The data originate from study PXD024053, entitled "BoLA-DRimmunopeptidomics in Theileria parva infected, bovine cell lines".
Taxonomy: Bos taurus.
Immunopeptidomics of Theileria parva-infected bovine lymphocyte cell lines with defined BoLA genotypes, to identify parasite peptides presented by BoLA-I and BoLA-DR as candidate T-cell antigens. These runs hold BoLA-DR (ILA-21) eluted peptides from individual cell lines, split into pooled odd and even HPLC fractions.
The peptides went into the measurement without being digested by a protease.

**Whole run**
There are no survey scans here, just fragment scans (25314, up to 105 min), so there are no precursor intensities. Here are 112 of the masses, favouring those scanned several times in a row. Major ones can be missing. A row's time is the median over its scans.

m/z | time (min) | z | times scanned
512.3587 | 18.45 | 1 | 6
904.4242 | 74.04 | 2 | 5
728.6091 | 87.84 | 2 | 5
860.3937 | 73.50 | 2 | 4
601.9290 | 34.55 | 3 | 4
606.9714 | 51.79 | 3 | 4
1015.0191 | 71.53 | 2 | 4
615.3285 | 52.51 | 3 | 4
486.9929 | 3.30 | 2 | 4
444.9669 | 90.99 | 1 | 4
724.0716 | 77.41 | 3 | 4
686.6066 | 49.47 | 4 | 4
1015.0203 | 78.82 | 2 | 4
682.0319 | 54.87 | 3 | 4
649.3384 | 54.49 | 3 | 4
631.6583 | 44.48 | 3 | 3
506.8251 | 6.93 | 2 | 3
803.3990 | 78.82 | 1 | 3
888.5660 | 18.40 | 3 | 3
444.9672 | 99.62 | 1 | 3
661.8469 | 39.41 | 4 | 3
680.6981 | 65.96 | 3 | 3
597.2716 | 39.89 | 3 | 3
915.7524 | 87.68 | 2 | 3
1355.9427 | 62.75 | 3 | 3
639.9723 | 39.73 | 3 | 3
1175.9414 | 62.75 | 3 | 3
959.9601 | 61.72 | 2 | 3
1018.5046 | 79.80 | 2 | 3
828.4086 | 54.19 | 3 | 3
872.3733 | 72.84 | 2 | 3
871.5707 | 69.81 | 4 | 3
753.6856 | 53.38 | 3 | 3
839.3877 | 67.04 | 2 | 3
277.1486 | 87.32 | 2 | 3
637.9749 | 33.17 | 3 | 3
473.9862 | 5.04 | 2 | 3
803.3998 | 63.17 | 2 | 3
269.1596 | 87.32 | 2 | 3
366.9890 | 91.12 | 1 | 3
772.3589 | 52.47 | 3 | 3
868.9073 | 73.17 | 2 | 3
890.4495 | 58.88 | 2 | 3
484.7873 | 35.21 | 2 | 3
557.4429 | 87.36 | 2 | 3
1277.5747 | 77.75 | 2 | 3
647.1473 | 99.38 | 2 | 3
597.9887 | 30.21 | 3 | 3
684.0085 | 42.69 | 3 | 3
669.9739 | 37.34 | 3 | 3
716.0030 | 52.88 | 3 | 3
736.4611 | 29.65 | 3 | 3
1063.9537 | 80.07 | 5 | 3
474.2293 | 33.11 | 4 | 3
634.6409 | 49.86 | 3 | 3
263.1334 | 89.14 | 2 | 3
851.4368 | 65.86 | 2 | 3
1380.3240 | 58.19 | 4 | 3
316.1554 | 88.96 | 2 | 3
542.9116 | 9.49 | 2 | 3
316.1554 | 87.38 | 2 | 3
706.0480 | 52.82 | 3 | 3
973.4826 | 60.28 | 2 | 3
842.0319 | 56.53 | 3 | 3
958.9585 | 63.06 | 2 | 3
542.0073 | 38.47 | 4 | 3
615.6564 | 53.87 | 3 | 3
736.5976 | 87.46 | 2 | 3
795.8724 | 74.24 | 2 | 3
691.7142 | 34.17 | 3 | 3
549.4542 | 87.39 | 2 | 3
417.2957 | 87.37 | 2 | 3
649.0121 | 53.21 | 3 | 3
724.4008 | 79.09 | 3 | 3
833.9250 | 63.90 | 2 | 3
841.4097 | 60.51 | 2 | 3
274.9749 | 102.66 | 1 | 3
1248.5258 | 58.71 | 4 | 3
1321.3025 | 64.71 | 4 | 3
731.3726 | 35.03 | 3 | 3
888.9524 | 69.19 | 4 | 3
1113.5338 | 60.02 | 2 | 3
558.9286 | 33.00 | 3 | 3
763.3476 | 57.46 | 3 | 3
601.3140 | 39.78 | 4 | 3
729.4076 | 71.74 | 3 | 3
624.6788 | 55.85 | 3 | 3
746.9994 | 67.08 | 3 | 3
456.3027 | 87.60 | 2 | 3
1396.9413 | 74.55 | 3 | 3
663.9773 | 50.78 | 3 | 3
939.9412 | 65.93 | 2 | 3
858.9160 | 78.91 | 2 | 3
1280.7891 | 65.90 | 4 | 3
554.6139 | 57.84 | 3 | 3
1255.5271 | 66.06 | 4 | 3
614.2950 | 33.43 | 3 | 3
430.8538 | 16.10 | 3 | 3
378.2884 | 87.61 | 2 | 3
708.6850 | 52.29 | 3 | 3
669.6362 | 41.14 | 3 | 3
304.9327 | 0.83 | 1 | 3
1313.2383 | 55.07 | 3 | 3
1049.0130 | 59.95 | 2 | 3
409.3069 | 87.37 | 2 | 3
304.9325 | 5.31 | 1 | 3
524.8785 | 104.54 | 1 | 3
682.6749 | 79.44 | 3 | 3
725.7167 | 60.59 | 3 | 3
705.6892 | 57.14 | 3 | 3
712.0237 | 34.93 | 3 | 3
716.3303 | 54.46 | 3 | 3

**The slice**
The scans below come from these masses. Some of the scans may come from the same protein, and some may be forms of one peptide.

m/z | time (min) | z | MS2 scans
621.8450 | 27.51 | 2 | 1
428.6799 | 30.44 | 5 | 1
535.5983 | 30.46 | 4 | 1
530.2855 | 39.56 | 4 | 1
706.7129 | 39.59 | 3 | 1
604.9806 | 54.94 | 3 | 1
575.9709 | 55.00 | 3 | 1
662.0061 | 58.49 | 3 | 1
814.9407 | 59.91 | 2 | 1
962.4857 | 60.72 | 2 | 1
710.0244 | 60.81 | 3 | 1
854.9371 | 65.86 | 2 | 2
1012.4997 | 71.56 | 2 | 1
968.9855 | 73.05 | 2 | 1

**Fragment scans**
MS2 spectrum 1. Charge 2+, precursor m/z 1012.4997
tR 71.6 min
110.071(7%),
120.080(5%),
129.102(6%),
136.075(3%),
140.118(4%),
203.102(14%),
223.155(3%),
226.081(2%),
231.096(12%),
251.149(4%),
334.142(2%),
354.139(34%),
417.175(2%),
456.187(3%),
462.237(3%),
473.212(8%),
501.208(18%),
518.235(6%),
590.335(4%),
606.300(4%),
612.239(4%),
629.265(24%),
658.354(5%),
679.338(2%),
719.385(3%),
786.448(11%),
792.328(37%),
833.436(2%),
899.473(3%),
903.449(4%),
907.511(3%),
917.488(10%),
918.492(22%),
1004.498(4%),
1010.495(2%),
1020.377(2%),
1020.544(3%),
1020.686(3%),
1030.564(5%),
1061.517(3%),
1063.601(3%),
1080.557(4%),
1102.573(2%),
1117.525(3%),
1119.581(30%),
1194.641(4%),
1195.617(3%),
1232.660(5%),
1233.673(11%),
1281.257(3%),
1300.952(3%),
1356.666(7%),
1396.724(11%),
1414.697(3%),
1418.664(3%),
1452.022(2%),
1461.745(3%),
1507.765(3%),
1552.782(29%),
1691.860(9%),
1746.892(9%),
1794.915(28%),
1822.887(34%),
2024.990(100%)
Proposed peptide: (-17.03)-QNQFQYLPDGFLKKMPS
Posterior probability: 99%
Source protein: Transforming growth factor beta activator LRRC33 (NRROS, Q3ZBI5)
Fragment annotation:
120.08  immonium F
136.08  immonium Y
203.10  y2
226.08  b2
334.14  y3
354.14  b3
417.18  int(PDGF)
462.24  y4
473.21  a4
501.21  b4
518.24  int(NQFQ)
590.34  y5
612.24  b5-NH3
629.27  b5
658.35  int(PDGFLK)
792.33  b6
907.51  y8
1119.58  y10
1232.66  y11

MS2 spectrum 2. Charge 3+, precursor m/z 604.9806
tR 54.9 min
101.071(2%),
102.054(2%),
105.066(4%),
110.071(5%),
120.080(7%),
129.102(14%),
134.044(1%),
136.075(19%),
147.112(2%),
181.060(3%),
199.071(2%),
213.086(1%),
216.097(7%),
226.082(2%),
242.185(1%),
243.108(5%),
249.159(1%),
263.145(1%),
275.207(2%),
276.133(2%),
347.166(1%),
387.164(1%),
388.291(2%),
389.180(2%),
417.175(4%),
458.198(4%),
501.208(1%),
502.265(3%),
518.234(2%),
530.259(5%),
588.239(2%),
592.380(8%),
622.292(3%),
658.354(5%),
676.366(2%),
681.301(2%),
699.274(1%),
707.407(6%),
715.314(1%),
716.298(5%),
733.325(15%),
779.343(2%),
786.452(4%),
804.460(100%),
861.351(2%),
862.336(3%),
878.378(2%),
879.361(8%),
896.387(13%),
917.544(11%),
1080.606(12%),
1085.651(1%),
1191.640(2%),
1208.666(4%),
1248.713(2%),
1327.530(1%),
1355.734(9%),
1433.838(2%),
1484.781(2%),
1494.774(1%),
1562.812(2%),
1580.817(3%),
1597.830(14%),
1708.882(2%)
Proposed peptide: SQNQFQYLPDGFLKK
Posterior probability: 99%
Source protein: Transforming growth factor beta activator LRRC33 (NRROS, Q3ZBI5)
Fragment annotation:
101.07  immonium Q
120.08  immonium F
129.10  y1-H2O
136.08  immonium Y
147.11  y1
199.07  b2-NH3
213.09  int(PD)
216.10  b2
242.19  int(LK)
243.11  int(QN)
275.21  y2
276.13  int(QF)
388.29  y3
417.18  int(PDGF)
458.20  b4
502.27  int(QYLP)
518.23  int(QNQF)
530.26  int(PDGFL)
588.24  b5-NH3
592.38  y5
658.35  int(PDGFLK)
707.41  y6
715.31  b6-H2O
716.30  b6-NH3
733.33  b6
786.45  y7-H2O
804.46  y7
878.38  b7-H2O
879.36  b7-NH3
896.39  b7
917.54  y8
1080.61  y9
1191.64  y10-NH3
1208.67  y10
1355.73  y11
1580.82  y13-NH3
1597.83  y13

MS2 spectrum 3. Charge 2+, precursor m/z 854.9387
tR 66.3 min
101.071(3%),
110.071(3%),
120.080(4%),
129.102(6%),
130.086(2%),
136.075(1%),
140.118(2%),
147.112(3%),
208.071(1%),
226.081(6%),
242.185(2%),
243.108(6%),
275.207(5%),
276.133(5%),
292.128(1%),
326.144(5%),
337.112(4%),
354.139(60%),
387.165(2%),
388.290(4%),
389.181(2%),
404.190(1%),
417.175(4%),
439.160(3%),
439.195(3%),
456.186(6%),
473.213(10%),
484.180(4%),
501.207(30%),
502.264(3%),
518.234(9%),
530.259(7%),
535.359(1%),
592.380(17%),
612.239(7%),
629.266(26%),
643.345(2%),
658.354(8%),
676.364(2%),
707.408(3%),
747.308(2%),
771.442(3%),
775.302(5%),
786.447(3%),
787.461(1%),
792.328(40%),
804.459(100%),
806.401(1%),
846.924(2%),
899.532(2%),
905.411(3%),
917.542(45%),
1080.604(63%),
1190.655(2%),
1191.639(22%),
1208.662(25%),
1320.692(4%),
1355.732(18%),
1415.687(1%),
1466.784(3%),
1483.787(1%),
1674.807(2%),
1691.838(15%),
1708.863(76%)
Against scan 1, the neutral mass is about 315.12 Da lighter. The peaks in common include scan 1's b2, b3, b4, b5 and b6. Shifted by that mass: scan 1's y4 to 147.11 (y1 here), y5 to 275.21 (y2 here), y8 to 592.38 (y5 here), y10 to 804.46 (y7 here), y11 to 917.54 (y8 here).
Proposed peptide: (-17.03)-QNQFQYLPDGFLKK
Posterior probability: 99%
Source protein: Transforming growth factor beta activator LRRC33 (NRROS, Q3ZBI5)
Fragment annotation:
101.07  immonium Q
120.08  immonium F
129.10  y1-H2O
130.09  y1-NH3
136.08  immonium Y
147.11  y1
208.07  b2-H2O
226.08  b2
242.19  int(LK)
243.11  int(NQ)
275.21  y2
276.13  int(QF)
292.13  int(QY)
326.14  a3
337.11  b3-NH3
354.14  b3
388.29  y3
404.19  int(QFQ)
417.18  int(PDGF)
439.20  int(FQY)
473.21  a4
484.18  b4-NH3
501.21  b4
502.26  int(QYLP)
518.23  int(NQFQ)
530.26  int(PDGFL)
535.36  y4
592.38  y5
612.24  b5-NH3
629.27  b5
658.35  int(PDGFLK)
707.41  y6
775.30  b6-NH3
786.45  y7-H2O
792.33  b6
804.46  y7
899.53  y8-H2O
905.41  b7
917.54  y8
1080.60  y9
1190.66  y10-H2O
1191.64  y10-NH3
1208.66  y10
1355.73  y11
1483.79  y12
1708.86  precursor

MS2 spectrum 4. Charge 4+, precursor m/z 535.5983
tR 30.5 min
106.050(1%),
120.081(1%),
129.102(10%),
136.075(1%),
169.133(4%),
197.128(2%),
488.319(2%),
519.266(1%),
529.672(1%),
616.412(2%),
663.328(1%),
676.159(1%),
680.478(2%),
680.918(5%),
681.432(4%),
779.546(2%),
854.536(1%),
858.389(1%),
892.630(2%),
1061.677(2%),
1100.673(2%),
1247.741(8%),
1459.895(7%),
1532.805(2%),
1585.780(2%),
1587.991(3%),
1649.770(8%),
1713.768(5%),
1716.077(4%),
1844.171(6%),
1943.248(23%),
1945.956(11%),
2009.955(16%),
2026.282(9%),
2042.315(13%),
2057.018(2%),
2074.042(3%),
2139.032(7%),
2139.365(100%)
Proposed peptide: PVVKKKVLFVEQKKIRSL
Posterior probability: 99%
Source protein: Large ribosomal subunit protein bL33m (MRPL33, Q3SZ47)
Fragment annotation:
120.08  immonium F
169.13  a2
197.13  b2
488.32  y4
616.41  y5
680.48  b6
680.92  y11^2+
779.55  b7
892.63  b8
1100.67  y9
1247.74  y10
1459.90  y12
1587.99  y13
1716.08  y14
1844.17  y15
1943.25  y16
2042.32  y17
2139.37  precursor

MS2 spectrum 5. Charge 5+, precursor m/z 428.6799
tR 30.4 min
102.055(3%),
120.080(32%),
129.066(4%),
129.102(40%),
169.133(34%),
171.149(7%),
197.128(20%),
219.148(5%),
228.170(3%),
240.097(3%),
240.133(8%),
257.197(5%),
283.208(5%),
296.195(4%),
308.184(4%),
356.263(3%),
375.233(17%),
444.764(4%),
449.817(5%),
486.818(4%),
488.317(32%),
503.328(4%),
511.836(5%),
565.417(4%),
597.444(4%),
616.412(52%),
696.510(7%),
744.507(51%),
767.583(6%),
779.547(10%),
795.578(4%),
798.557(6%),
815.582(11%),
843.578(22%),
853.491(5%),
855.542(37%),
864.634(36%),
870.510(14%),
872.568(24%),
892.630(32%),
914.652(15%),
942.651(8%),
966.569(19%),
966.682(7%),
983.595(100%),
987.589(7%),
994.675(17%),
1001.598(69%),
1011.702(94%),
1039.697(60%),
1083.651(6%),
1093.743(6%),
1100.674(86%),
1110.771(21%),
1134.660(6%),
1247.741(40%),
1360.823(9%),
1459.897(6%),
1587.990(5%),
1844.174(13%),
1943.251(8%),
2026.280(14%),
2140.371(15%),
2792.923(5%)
Same neutral mass as scan 4, at another charge and at about the same time. Recurring here: that scan's y4, y5, y9, y10, y12, y13, y15 and y16.
Proposed peptide: PVVKKKVLFVEQKKIRSL
Posterior probability: 99%
Source protein: Large ribosomal subunit protein bL33m (MRPL33, Q3SZ47)
Fragment annotation:
102.06  immonium E
120.08  immonium F
169.13  a2
197.13  b2
228.17  int(VK)
257.20  int(KK)
296.20  b3
356.26  int(VKK)
375.23  y3
488.32  y4
511.84  b9-NH3^2+
616.41  y5
744.51  y6
779.55  b7
855.54  y7-NH3
864.63  a8
872.57  y7
892.63  b8
983.60  y8-H2O
1001.60  y8
1011.70  a9
1039.70  b9
1083.65  y9-NH3
1100.67  y9
1247.74  y10
1360.82  y11
1459.90  y12
1587.99  y13
1844.17  y15
1943.25  y16

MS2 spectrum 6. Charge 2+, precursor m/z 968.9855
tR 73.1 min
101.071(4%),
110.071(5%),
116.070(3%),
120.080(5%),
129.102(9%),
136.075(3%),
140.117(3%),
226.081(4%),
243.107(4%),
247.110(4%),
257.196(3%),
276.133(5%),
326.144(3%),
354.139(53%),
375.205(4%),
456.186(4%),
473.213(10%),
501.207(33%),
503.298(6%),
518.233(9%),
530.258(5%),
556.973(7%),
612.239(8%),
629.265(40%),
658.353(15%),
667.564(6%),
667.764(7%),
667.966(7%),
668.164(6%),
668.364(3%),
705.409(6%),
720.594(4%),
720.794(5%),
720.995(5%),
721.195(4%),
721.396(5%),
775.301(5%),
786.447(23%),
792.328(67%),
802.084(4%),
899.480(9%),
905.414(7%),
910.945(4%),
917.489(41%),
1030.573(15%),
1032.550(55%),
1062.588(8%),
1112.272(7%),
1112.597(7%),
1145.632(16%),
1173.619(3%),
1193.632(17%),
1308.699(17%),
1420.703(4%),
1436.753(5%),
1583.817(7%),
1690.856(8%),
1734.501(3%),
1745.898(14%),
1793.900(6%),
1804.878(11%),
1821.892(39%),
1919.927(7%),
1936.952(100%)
Compared with scan 1, this peptide measures about 87.03 Da lighter. Recurring here: that scan's b2, b3, b4, b5 and b6. Moved by the same mass: scan 1's y2 to 116.07 (y1 here), y3 to 247.11 (y2 here), y4 to 375.21 (y3 here), y5 to 503.30 (y4 here), y10 to 1032.55 (y9 here).
Proposed peptide: (-17.03)-QNQFQYLPDGFLKKMP
Posterior probability: 99%
Source protein: Transforming growth factor beta activator LRRC33 (NRROS, Q3ZBI5)
Fragment annotation:
101.07  immonium Q
116.07  y1
120.08  immonium F
136.08  immonium Y
226.08  b2
243.11  int(NQ)
247.11  y2
257.20  int(KK)
276.13  int(QF)
326.14  a3
354.14  b3
375.21  y3
473.21  a4
501.21  b4
503.30  y4
518.23  int(NQFQ)
530.26  int(PDGFL)
612.24  b5-NH3
629.27  b5
658.35  int(PDGFLK)
775.30  b6-NH3
792.33  b6
905.41  b7
917.49  y8-H2O
1032.55  y9
1145.63  y10
1308.70  y11
1436.75  y12
1583.82  y13
1690.86  b14
1793.90  a15
1804.88  b15-NH3
1821.89  b15
1936.95  precursor

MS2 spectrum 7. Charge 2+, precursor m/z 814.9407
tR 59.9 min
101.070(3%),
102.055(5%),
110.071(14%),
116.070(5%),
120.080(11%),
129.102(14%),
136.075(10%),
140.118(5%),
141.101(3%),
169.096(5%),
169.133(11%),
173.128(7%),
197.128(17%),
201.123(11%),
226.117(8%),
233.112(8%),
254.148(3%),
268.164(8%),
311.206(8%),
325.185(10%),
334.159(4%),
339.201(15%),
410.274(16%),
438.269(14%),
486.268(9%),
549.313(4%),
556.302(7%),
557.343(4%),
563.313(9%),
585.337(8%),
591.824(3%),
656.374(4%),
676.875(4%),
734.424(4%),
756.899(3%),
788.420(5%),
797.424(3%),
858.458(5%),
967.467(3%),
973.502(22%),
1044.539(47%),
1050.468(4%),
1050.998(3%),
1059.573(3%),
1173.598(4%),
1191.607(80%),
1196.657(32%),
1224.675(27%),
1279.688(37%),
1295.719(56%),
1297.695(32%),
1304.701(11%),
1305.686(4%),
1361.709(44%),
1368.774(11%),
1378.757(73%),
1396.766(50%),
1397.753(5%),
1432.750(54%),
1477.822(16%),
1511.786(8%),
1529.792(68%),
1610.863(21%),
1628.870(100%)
Proposed peptide: VPAGLFANARNLATVD
Posterior probability: 99%
Source protein: Transforming growth factor beta activator LRRC33 (NRROS, Q3ZBI5)
Fragment annotation:
120.08  immonium F
141.10  int(PA-CO)
169.10  int(PA)
169.13  a2
173.13  int(TV-CO)
197.13  b2
201.12  int(TV)
226.12  int(PAG)
233.11  y2
268.16  b3
325.19  b4
334.16  y3
339.20  int(PAGL)
410.27  a5
438.27  b5
486.27  int(PAGLF)
556.30  b11^2+
557.34  a6
585.34  b6
656.37  b7
788.42  y7
973.50  y9
1044.54  y10
1173.60  y11-H2O
1191.61  y11
1224.68  b12
1295.72  b13
1304.70  y12
1361.71  y13
1368.77  a14
1378.76  b14-H2O
1396.77  b14
1432.75  y14
1477.82  b15-H2O
1511.79  y15-H2O
1529.79  y15
1628.87  precursor

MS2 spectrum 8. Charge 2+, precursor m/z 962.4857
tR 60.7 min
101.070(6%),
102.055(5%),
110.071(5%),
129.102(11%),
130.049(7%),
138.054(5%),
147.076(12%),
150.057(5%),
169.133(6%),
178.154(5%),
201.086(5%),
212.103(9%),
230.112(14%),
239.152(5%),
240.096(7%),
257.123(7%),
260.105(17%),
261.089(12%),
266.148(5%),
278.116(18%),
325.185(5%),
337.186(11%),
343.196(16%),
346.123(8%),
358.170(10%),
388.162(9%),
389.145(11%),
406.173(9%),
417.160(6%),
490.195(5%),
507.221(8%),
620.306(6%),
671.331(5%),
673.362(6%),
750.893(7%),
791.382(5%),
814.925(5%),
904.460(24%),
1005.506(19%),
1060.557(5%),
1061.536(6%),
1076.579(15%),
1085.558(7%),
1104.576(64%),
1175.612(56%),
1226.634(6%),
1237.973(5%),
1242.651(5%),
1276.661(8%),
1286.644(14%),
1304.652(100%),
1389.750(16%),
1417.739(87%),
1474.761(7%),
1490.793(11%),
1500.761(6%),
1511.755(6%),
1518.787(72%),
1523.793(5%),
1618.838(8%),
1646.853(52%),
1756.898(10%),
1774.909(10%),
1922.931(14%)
Proposed peptide: GSQQYRALTVAELTQQM
Posterior probability: 99%
Source protein: Tubulin beta chain (TUBB1, A0A3Q1M442)
Fragment annotation:
101.07  immonium Q
102.06  immonium E
150.06  y1
201.09  int(AE)
212.10  int(TQ-H2O)
230.11  int(TQ)
257.12  int(QQ)
260.11  y2-H2O
261.09  y2-NH3
278.12  y2
325.19  int(LTQ-H2O)
343.20  int(LTQ)
358.17  int(TQQ)
388.16  y3-H2O
389.15  y3-NH3
406.17  y3
490.20  y4-NH3
507.22  y4
620.31  y5
750.89  b14-H2O^2+
791.38  b7
814.93  b15-H2O^2+
904.46  b8
1005.51  b9
1076.58  a10
1104.58  b10
1175.61  b11
1276.66  a12
1286.64  b12-H2O
1304.65  b12
1389.75  a13
1417.74  b13
1490.79  a14
1500.76  b14-H2O
1518.79  b14
1523.79  y13
1646.85  b15
1756.90  b16-H2O
1774.91  b16

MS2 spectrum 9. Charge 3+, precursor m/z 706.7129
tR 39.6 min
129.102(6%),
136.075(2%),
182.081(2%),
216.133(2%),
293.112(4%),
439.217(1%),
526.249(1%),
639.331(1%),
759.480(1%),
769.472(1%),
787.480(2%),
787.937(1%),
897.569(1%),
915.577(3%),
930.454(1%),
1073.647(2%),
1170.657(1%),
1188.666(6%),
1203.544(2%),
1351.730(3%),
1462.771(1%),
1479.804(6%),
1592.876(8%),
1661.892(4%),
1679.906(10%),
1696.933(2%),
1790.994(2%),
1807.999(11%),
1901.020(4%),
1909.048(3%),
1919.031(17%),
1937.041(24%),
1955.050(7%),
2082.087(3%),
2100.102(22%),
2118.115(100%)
Proposed peptide: EKLRFIKGTDYQLSKEY
Posterior probability: 99%
Source protein: Tyrosine--tRNA ligase, cytoplasmic (YARS1, Q29465)
Fragment annotation:
136.08  immonium Y
182.08  y1
216.13  int(SK)
293.11  y2-H2O
439.22  y3
526.25  y4
639.33  y5
759.48  a6
769.47  b6-H2O
787.48  b6
787.94  b13-H2O^2+
897.57  b7-H2O
915.58  b7
930.45  y7
1073.65  b9
1170.66  b10-H2O
1188.67  b10
1203.54  y10
1351.73  b11
1462.77  b12-NH3
1592.88  b13
1661.89  b14-H2O
1679.91  b14
1808.00  b15
1909.05  a16
1919.03  b16-H2O
1937.04  b16
2118.12  precursor

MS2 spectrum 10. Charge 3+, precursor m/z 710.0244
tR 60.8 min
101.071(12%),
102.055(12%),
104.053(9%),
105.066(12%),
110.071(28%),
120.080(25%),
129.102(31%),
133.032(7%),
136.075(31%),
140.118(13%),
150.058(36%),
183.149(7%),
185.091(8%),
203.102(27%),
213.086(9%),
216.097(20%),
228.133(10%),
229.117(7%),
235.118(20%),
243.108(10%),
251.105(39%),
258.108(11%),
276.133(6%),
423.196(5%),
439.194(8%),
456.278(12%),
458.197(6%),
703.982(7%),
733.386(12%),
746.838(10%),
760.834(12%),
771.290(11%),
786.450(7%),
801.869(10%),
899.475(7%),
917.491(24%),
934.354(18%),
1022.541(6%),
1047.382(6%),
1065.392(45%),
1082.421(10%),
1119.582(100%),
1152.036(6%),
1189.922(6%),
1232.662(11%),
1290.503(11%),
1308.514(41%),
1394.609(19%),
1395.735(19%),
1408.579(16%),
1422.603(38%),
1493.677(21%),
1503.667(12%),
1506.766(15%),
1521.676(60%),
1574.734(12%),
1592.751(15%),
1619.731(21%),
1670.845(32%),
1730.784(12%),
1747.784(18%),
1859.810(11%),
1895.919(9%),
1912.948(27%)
Compared with scan 2, the neutral mass is about 315.13 Da heavier. The peaks in common include scan 2's b2 and b4. Moved by the same mass: scan 2's y6 to 1022.54 (y9 here), y7 to 1119.58 (y10 here), y8 to 1232.66 (y11 here), y9 to 1395.74 (y12 here), y11 to 1670.85 (y14 here).
Proposed peptide: SQNQFQYLPDGFLKKMPS
Posterior probability: 90%
Source protein: Transforming growth factor beta activator LRRC33 (NRROS, Q3ZBI5)
Fragment annotation:
101.07  immonium Q
104.05  immonium M
120.08  immonium F
136.08  immonium Y
185.09  y2-H2O
203.10  y2
216.10  b2
439.19  int(FQY)
458.20  b4
1022.54  y9
1119.58  y10
1232.66  y11
1395.74  y12
1506.77  y13-NH3
1521.68  b13-NH3
1670.85  y14
1895.92  y16-NH3
1912.95  y16

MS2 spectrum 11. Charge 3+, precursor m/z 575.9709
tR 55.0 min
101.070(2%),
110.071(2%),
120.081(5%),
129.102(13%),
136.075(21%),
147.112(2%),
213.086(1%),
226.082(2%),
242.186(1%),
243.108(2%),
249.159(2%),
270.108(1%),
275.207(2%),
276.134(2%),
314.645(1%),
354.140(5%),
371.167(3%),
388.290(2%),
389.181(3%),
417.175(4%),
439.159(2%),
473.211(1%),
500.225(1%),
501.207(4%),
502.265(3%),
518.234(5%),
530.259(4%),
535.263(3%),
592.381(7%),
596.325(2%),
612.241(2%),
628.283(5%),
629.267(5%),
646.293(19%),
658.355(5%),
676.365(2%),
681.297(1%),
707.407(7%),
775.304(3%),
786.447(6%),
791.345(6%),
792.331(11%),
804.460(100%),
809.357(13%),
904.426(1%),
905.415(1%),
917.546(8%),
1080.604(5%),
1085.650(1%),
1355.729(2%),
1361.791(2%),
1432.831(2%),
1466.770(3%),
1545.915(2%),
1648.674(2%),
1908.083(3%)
Relative to scan 3, this peptide measures about 17.03 Da heavier. Shared peaks include scan 3's y2, y3, y5, y6, y7, y8, y9 and y11. Moved by the same mass: that scan's b2 to 243.11, b3 to 371.17, b4 to 518.23, b5 to 646.29, b6 to 809.36.
Proposed peptide: QNQFQYLPDGFLKK
Posterior probability: 99%
Source protein: Transforming growth factor beta activator LRRC33 (NRROS, Q3ZBI5)
Fragment annotation:
101.07  a1
120.08  immonium F
129.10  y1-H2O
136.08  immonium Y
147.11  y1
213.09  int(PD)
226.08  b2-NH3
242.19  int(LK)
243.11  b2
270.11  int(PDG)
275.21  y2
276.13  int(QF)
354.14  b3-NH3
371.17  b3
388.29  y3
417.18  int(PDGF)
500.23  b4-H2O
501.21  b4-NH3
502.27  int(QYLP)
518.23  b4
530.26  int(PDGFL)
592.38  y5
596.33  y10-NH3^2+
628.28  b5-H2O
629.27  b5-NH3
646.29  b5
658.36  int(PDGFLK)
707.41  y6
786.45  y7-H2O
791.35  b6-H2O
792.33  b6-NH3
804.46  y7
809.36  b6
904.43  b7-H2O
905.42  b7-NH3
917.55  y8
1080.60  y9
1355.73  y11
1466.77  y12-NH3

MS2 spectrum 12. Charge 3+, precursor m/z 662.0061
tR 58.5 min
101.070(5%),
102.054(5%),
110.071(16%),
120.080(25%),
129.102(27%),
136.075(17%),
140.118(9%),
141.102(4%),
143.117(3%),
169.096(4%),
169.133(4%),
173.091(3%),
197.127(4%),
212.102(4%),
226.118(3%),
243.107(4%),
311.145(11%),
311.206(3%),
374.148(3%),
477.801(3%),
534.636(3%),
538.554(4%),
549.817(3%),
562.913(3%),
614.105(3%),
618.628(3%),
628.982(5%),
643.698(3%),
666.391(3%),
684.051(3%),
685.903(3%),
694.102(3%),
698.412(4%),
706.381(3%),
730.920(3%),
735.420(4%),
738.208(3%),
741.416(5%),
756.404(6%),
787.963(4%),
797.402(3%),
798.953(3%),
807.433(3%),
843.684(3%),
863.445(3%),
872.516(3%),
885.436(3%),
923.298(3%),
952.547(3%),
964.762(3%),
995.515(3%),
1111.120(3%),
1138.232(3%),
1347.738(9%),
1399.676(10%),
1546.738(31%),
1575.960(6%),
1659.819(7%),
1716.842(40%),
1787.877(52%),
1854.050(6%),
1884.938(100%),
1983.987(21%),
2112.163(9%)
Compared with scan 7, the neutral mass is about 355.13 Da heavier. Recurring here: that scan's b2. Moved by the same mass: that scan's y10 to 1399.68 (y13 here), y11 to 1546.74 (y14 here), y12 to 1659.82 (y15 here), y13 to 1716.84 (y16 here), y14 to 1787.88 (y17 here).
Proposed peptide: VPAGLFANARNLATVDMSH
Posterior probability: 90%
Source protein: Transforming growth factor beta activator LRRC33 (NRROS, Q3ZBI5)
Fragment annotation:
110.07  immonium H
120.08  immonium F
141.10  int(PA-CO)
169.10  int(PA)
169.13  a2
173.09  int(AT)
197.13  b2
226.12  int(PAG)
243.11  y2
374.15  y3
628.98  y18^3+
885.44  y17-H2O^2+
1399.68  y13
1546.74  y14
1659.82  y15
1716.84  y16
1787.88  y17
1884.94  y18
1983.99  precursor

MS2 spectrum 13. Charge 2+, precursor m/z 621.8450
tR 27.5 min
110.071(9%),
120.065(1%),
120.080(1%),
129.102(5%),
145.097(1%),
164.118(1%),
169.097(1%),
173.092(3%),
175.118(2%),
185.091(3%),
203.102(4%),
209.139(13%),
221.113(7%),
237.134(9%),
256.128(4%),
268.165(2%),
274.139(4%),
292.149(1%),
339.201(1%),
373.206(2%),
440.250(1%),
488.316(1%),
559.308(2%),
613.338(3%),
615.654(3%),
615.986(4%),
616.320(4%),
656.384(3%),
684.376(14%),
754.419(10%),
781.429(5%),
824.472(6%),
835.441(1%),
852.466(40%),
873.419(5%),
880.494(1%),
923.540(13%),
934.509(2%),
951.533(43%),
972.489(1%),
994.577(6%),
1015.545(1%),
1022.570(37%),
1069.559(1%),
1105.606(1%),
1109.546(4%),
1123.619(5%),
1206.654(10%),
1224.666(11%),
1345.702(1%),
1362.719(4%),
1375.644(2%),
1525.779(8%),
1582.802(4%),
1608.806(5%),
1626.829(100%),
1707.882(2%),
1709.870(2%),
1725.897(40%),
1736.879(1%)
Proposed peptide: VQRTQAPAVATT
Posterior probability: 99%
Source protein: Small ribosomal subunit protein uS5 (RPS2, O18789)
Fragment annotation:
120.07  y1
203.10  y2-H2O
221.11  y2
268.17  int(PAV)
274.14  y3-H2O
292.15  y3
339.20  int(APAV)
373.21  y4-H2O
440.25  int(PAVAT)
559.31  y6
613.34  b5
656.38  a6
684.38  b6
781.43  b7
824.47  a8
835.44  b8-NH3
852.47  b8
923.54  a9
934.51  b9-NH3
951.53  b9
994.58  a10
1015.55  y10
1022.57  b10
1105.61  b11-H2O
1123.62  b11

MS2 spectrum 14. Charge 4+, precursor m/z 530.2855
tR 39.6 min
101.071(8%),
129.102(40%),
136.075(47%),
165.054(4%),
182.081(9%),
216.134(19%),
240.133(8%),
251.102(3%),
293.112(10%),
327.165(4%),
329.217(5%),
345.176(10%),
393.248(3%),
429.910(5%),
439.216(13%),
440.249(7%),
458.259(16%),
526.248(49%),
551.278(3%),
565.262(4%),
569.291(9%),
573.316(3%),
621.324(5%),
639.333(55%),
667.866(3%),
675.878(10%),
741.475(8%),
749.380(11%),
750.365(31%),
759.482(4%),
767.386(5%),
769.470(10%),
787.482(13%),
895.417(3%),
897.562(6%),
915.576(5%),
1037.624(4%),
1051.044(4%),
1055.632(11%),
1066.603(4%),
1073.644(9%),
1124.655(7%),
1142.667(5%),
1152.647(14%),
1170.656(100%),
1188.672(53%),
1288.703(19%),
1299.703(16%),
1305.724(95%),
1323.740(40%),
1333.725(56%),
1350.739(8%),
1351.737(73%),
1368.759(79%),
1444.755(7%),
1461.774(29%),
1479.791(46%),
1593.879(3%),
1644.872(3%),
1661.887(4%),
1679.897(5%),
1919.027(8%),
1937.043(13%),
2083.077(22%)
The same neutral mass as scan 9, at another charge and at about the same time. Recurring here: scan 9's b10, b11, b14, b16, y1, y3, y4 and y5.
Proposed peptide: EKLRFIKGTDYQLSKEY
Posterior probability: 99%
Source protein: Tyrosine--tRNA ligase, cytoplasmic (YARS1, Q29465)
Fragment annotation:
101.07  immonium Q
136.08  immonium Y
182.08  y1
216.13  int(SK)
240.13  b2-H2O
293.11  y2-H2O
327.17  int(SKE-H2O)
329.22  int(LSK)
345.18  int(SKE)
439.22  y3
458.26  int(LSKE)
526.25  y4
621.32  y5-H2O
639.33  y5
749.38  y6-H2O
750.37  y6-NH3
759.48  a6
767.39  y6
769.47  b6-H2O
787.48  b6
897.56  b7-H2O
915.58  b7
1055.63  b9-H2O
1073.64  b9
1170.66  b10-H2O
1188.67  b10
1323.74  a11
1333.73  b11-H2O
1351.74  b11
1461.77  b12-H2O
1479.79  b12
1661.89  b14-H2O
1679.90  b14
1919.03  b16-H2O
1937.04  b16

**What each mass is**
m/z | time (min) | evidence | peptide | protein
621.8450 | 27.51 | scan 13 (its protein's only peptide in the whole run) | VQRTQAPAVATT | RPS2 (rests on one peptide)
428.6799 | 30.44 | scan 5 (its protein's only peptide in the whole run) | PVVKKKVLFVEQKKIRSL | MRPL33 (rests on one peptide)
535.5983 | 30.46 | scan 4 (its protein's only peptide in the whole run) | PVVKKKVLFVEQKKIRSL | MRPL33 (rests on one peptide)
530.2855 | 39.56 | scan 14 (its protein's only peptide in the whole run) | EKLRFIKGTDYQLSKEY | YARS1 (rests on one peptide)
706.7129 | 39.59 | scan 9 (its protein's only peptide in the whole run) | EKLRFIKGTDYQLSKEY | YARS1 (rests on one peptide)
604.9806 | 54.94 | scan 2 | SQNQFQYLPDGFLKK | NRROS
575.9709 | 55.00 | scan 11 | QNQFQYLPDGFLKK | NRROS
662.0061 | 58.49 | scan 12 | VPAGLFANARNLATVDMSH | NRROS
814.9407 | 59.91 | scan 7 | VPAGLFANARNLATVD | NRROS
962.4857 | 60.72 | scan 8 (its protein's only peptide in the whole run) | GSQQYRALTVAELTQQM | TUBB1 (rests on one peptide)
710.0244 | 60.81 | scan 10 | SQNQFQYLPDGFLKKMPS | NRROS
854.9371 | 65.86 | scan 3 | (-17.03)-QNQFQYLPDGFLKK | NRROS
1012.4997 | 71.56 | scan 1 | (-17.03)-QNQFQYLPDGFLKKMPS | NRROS
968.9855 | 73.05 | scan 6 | (-17.03)-QNQFQYLPDGFLKKMP | NRROS

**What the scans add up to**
- Scans 1, 2, 3, 6, 7, 10, 11 and 12: 7 peptides of Transforming growth factor beta activator LRRC33 (NRROS, Q3ZBI5). These scans cover residues 336-353 and 417-435 of its 692 residues.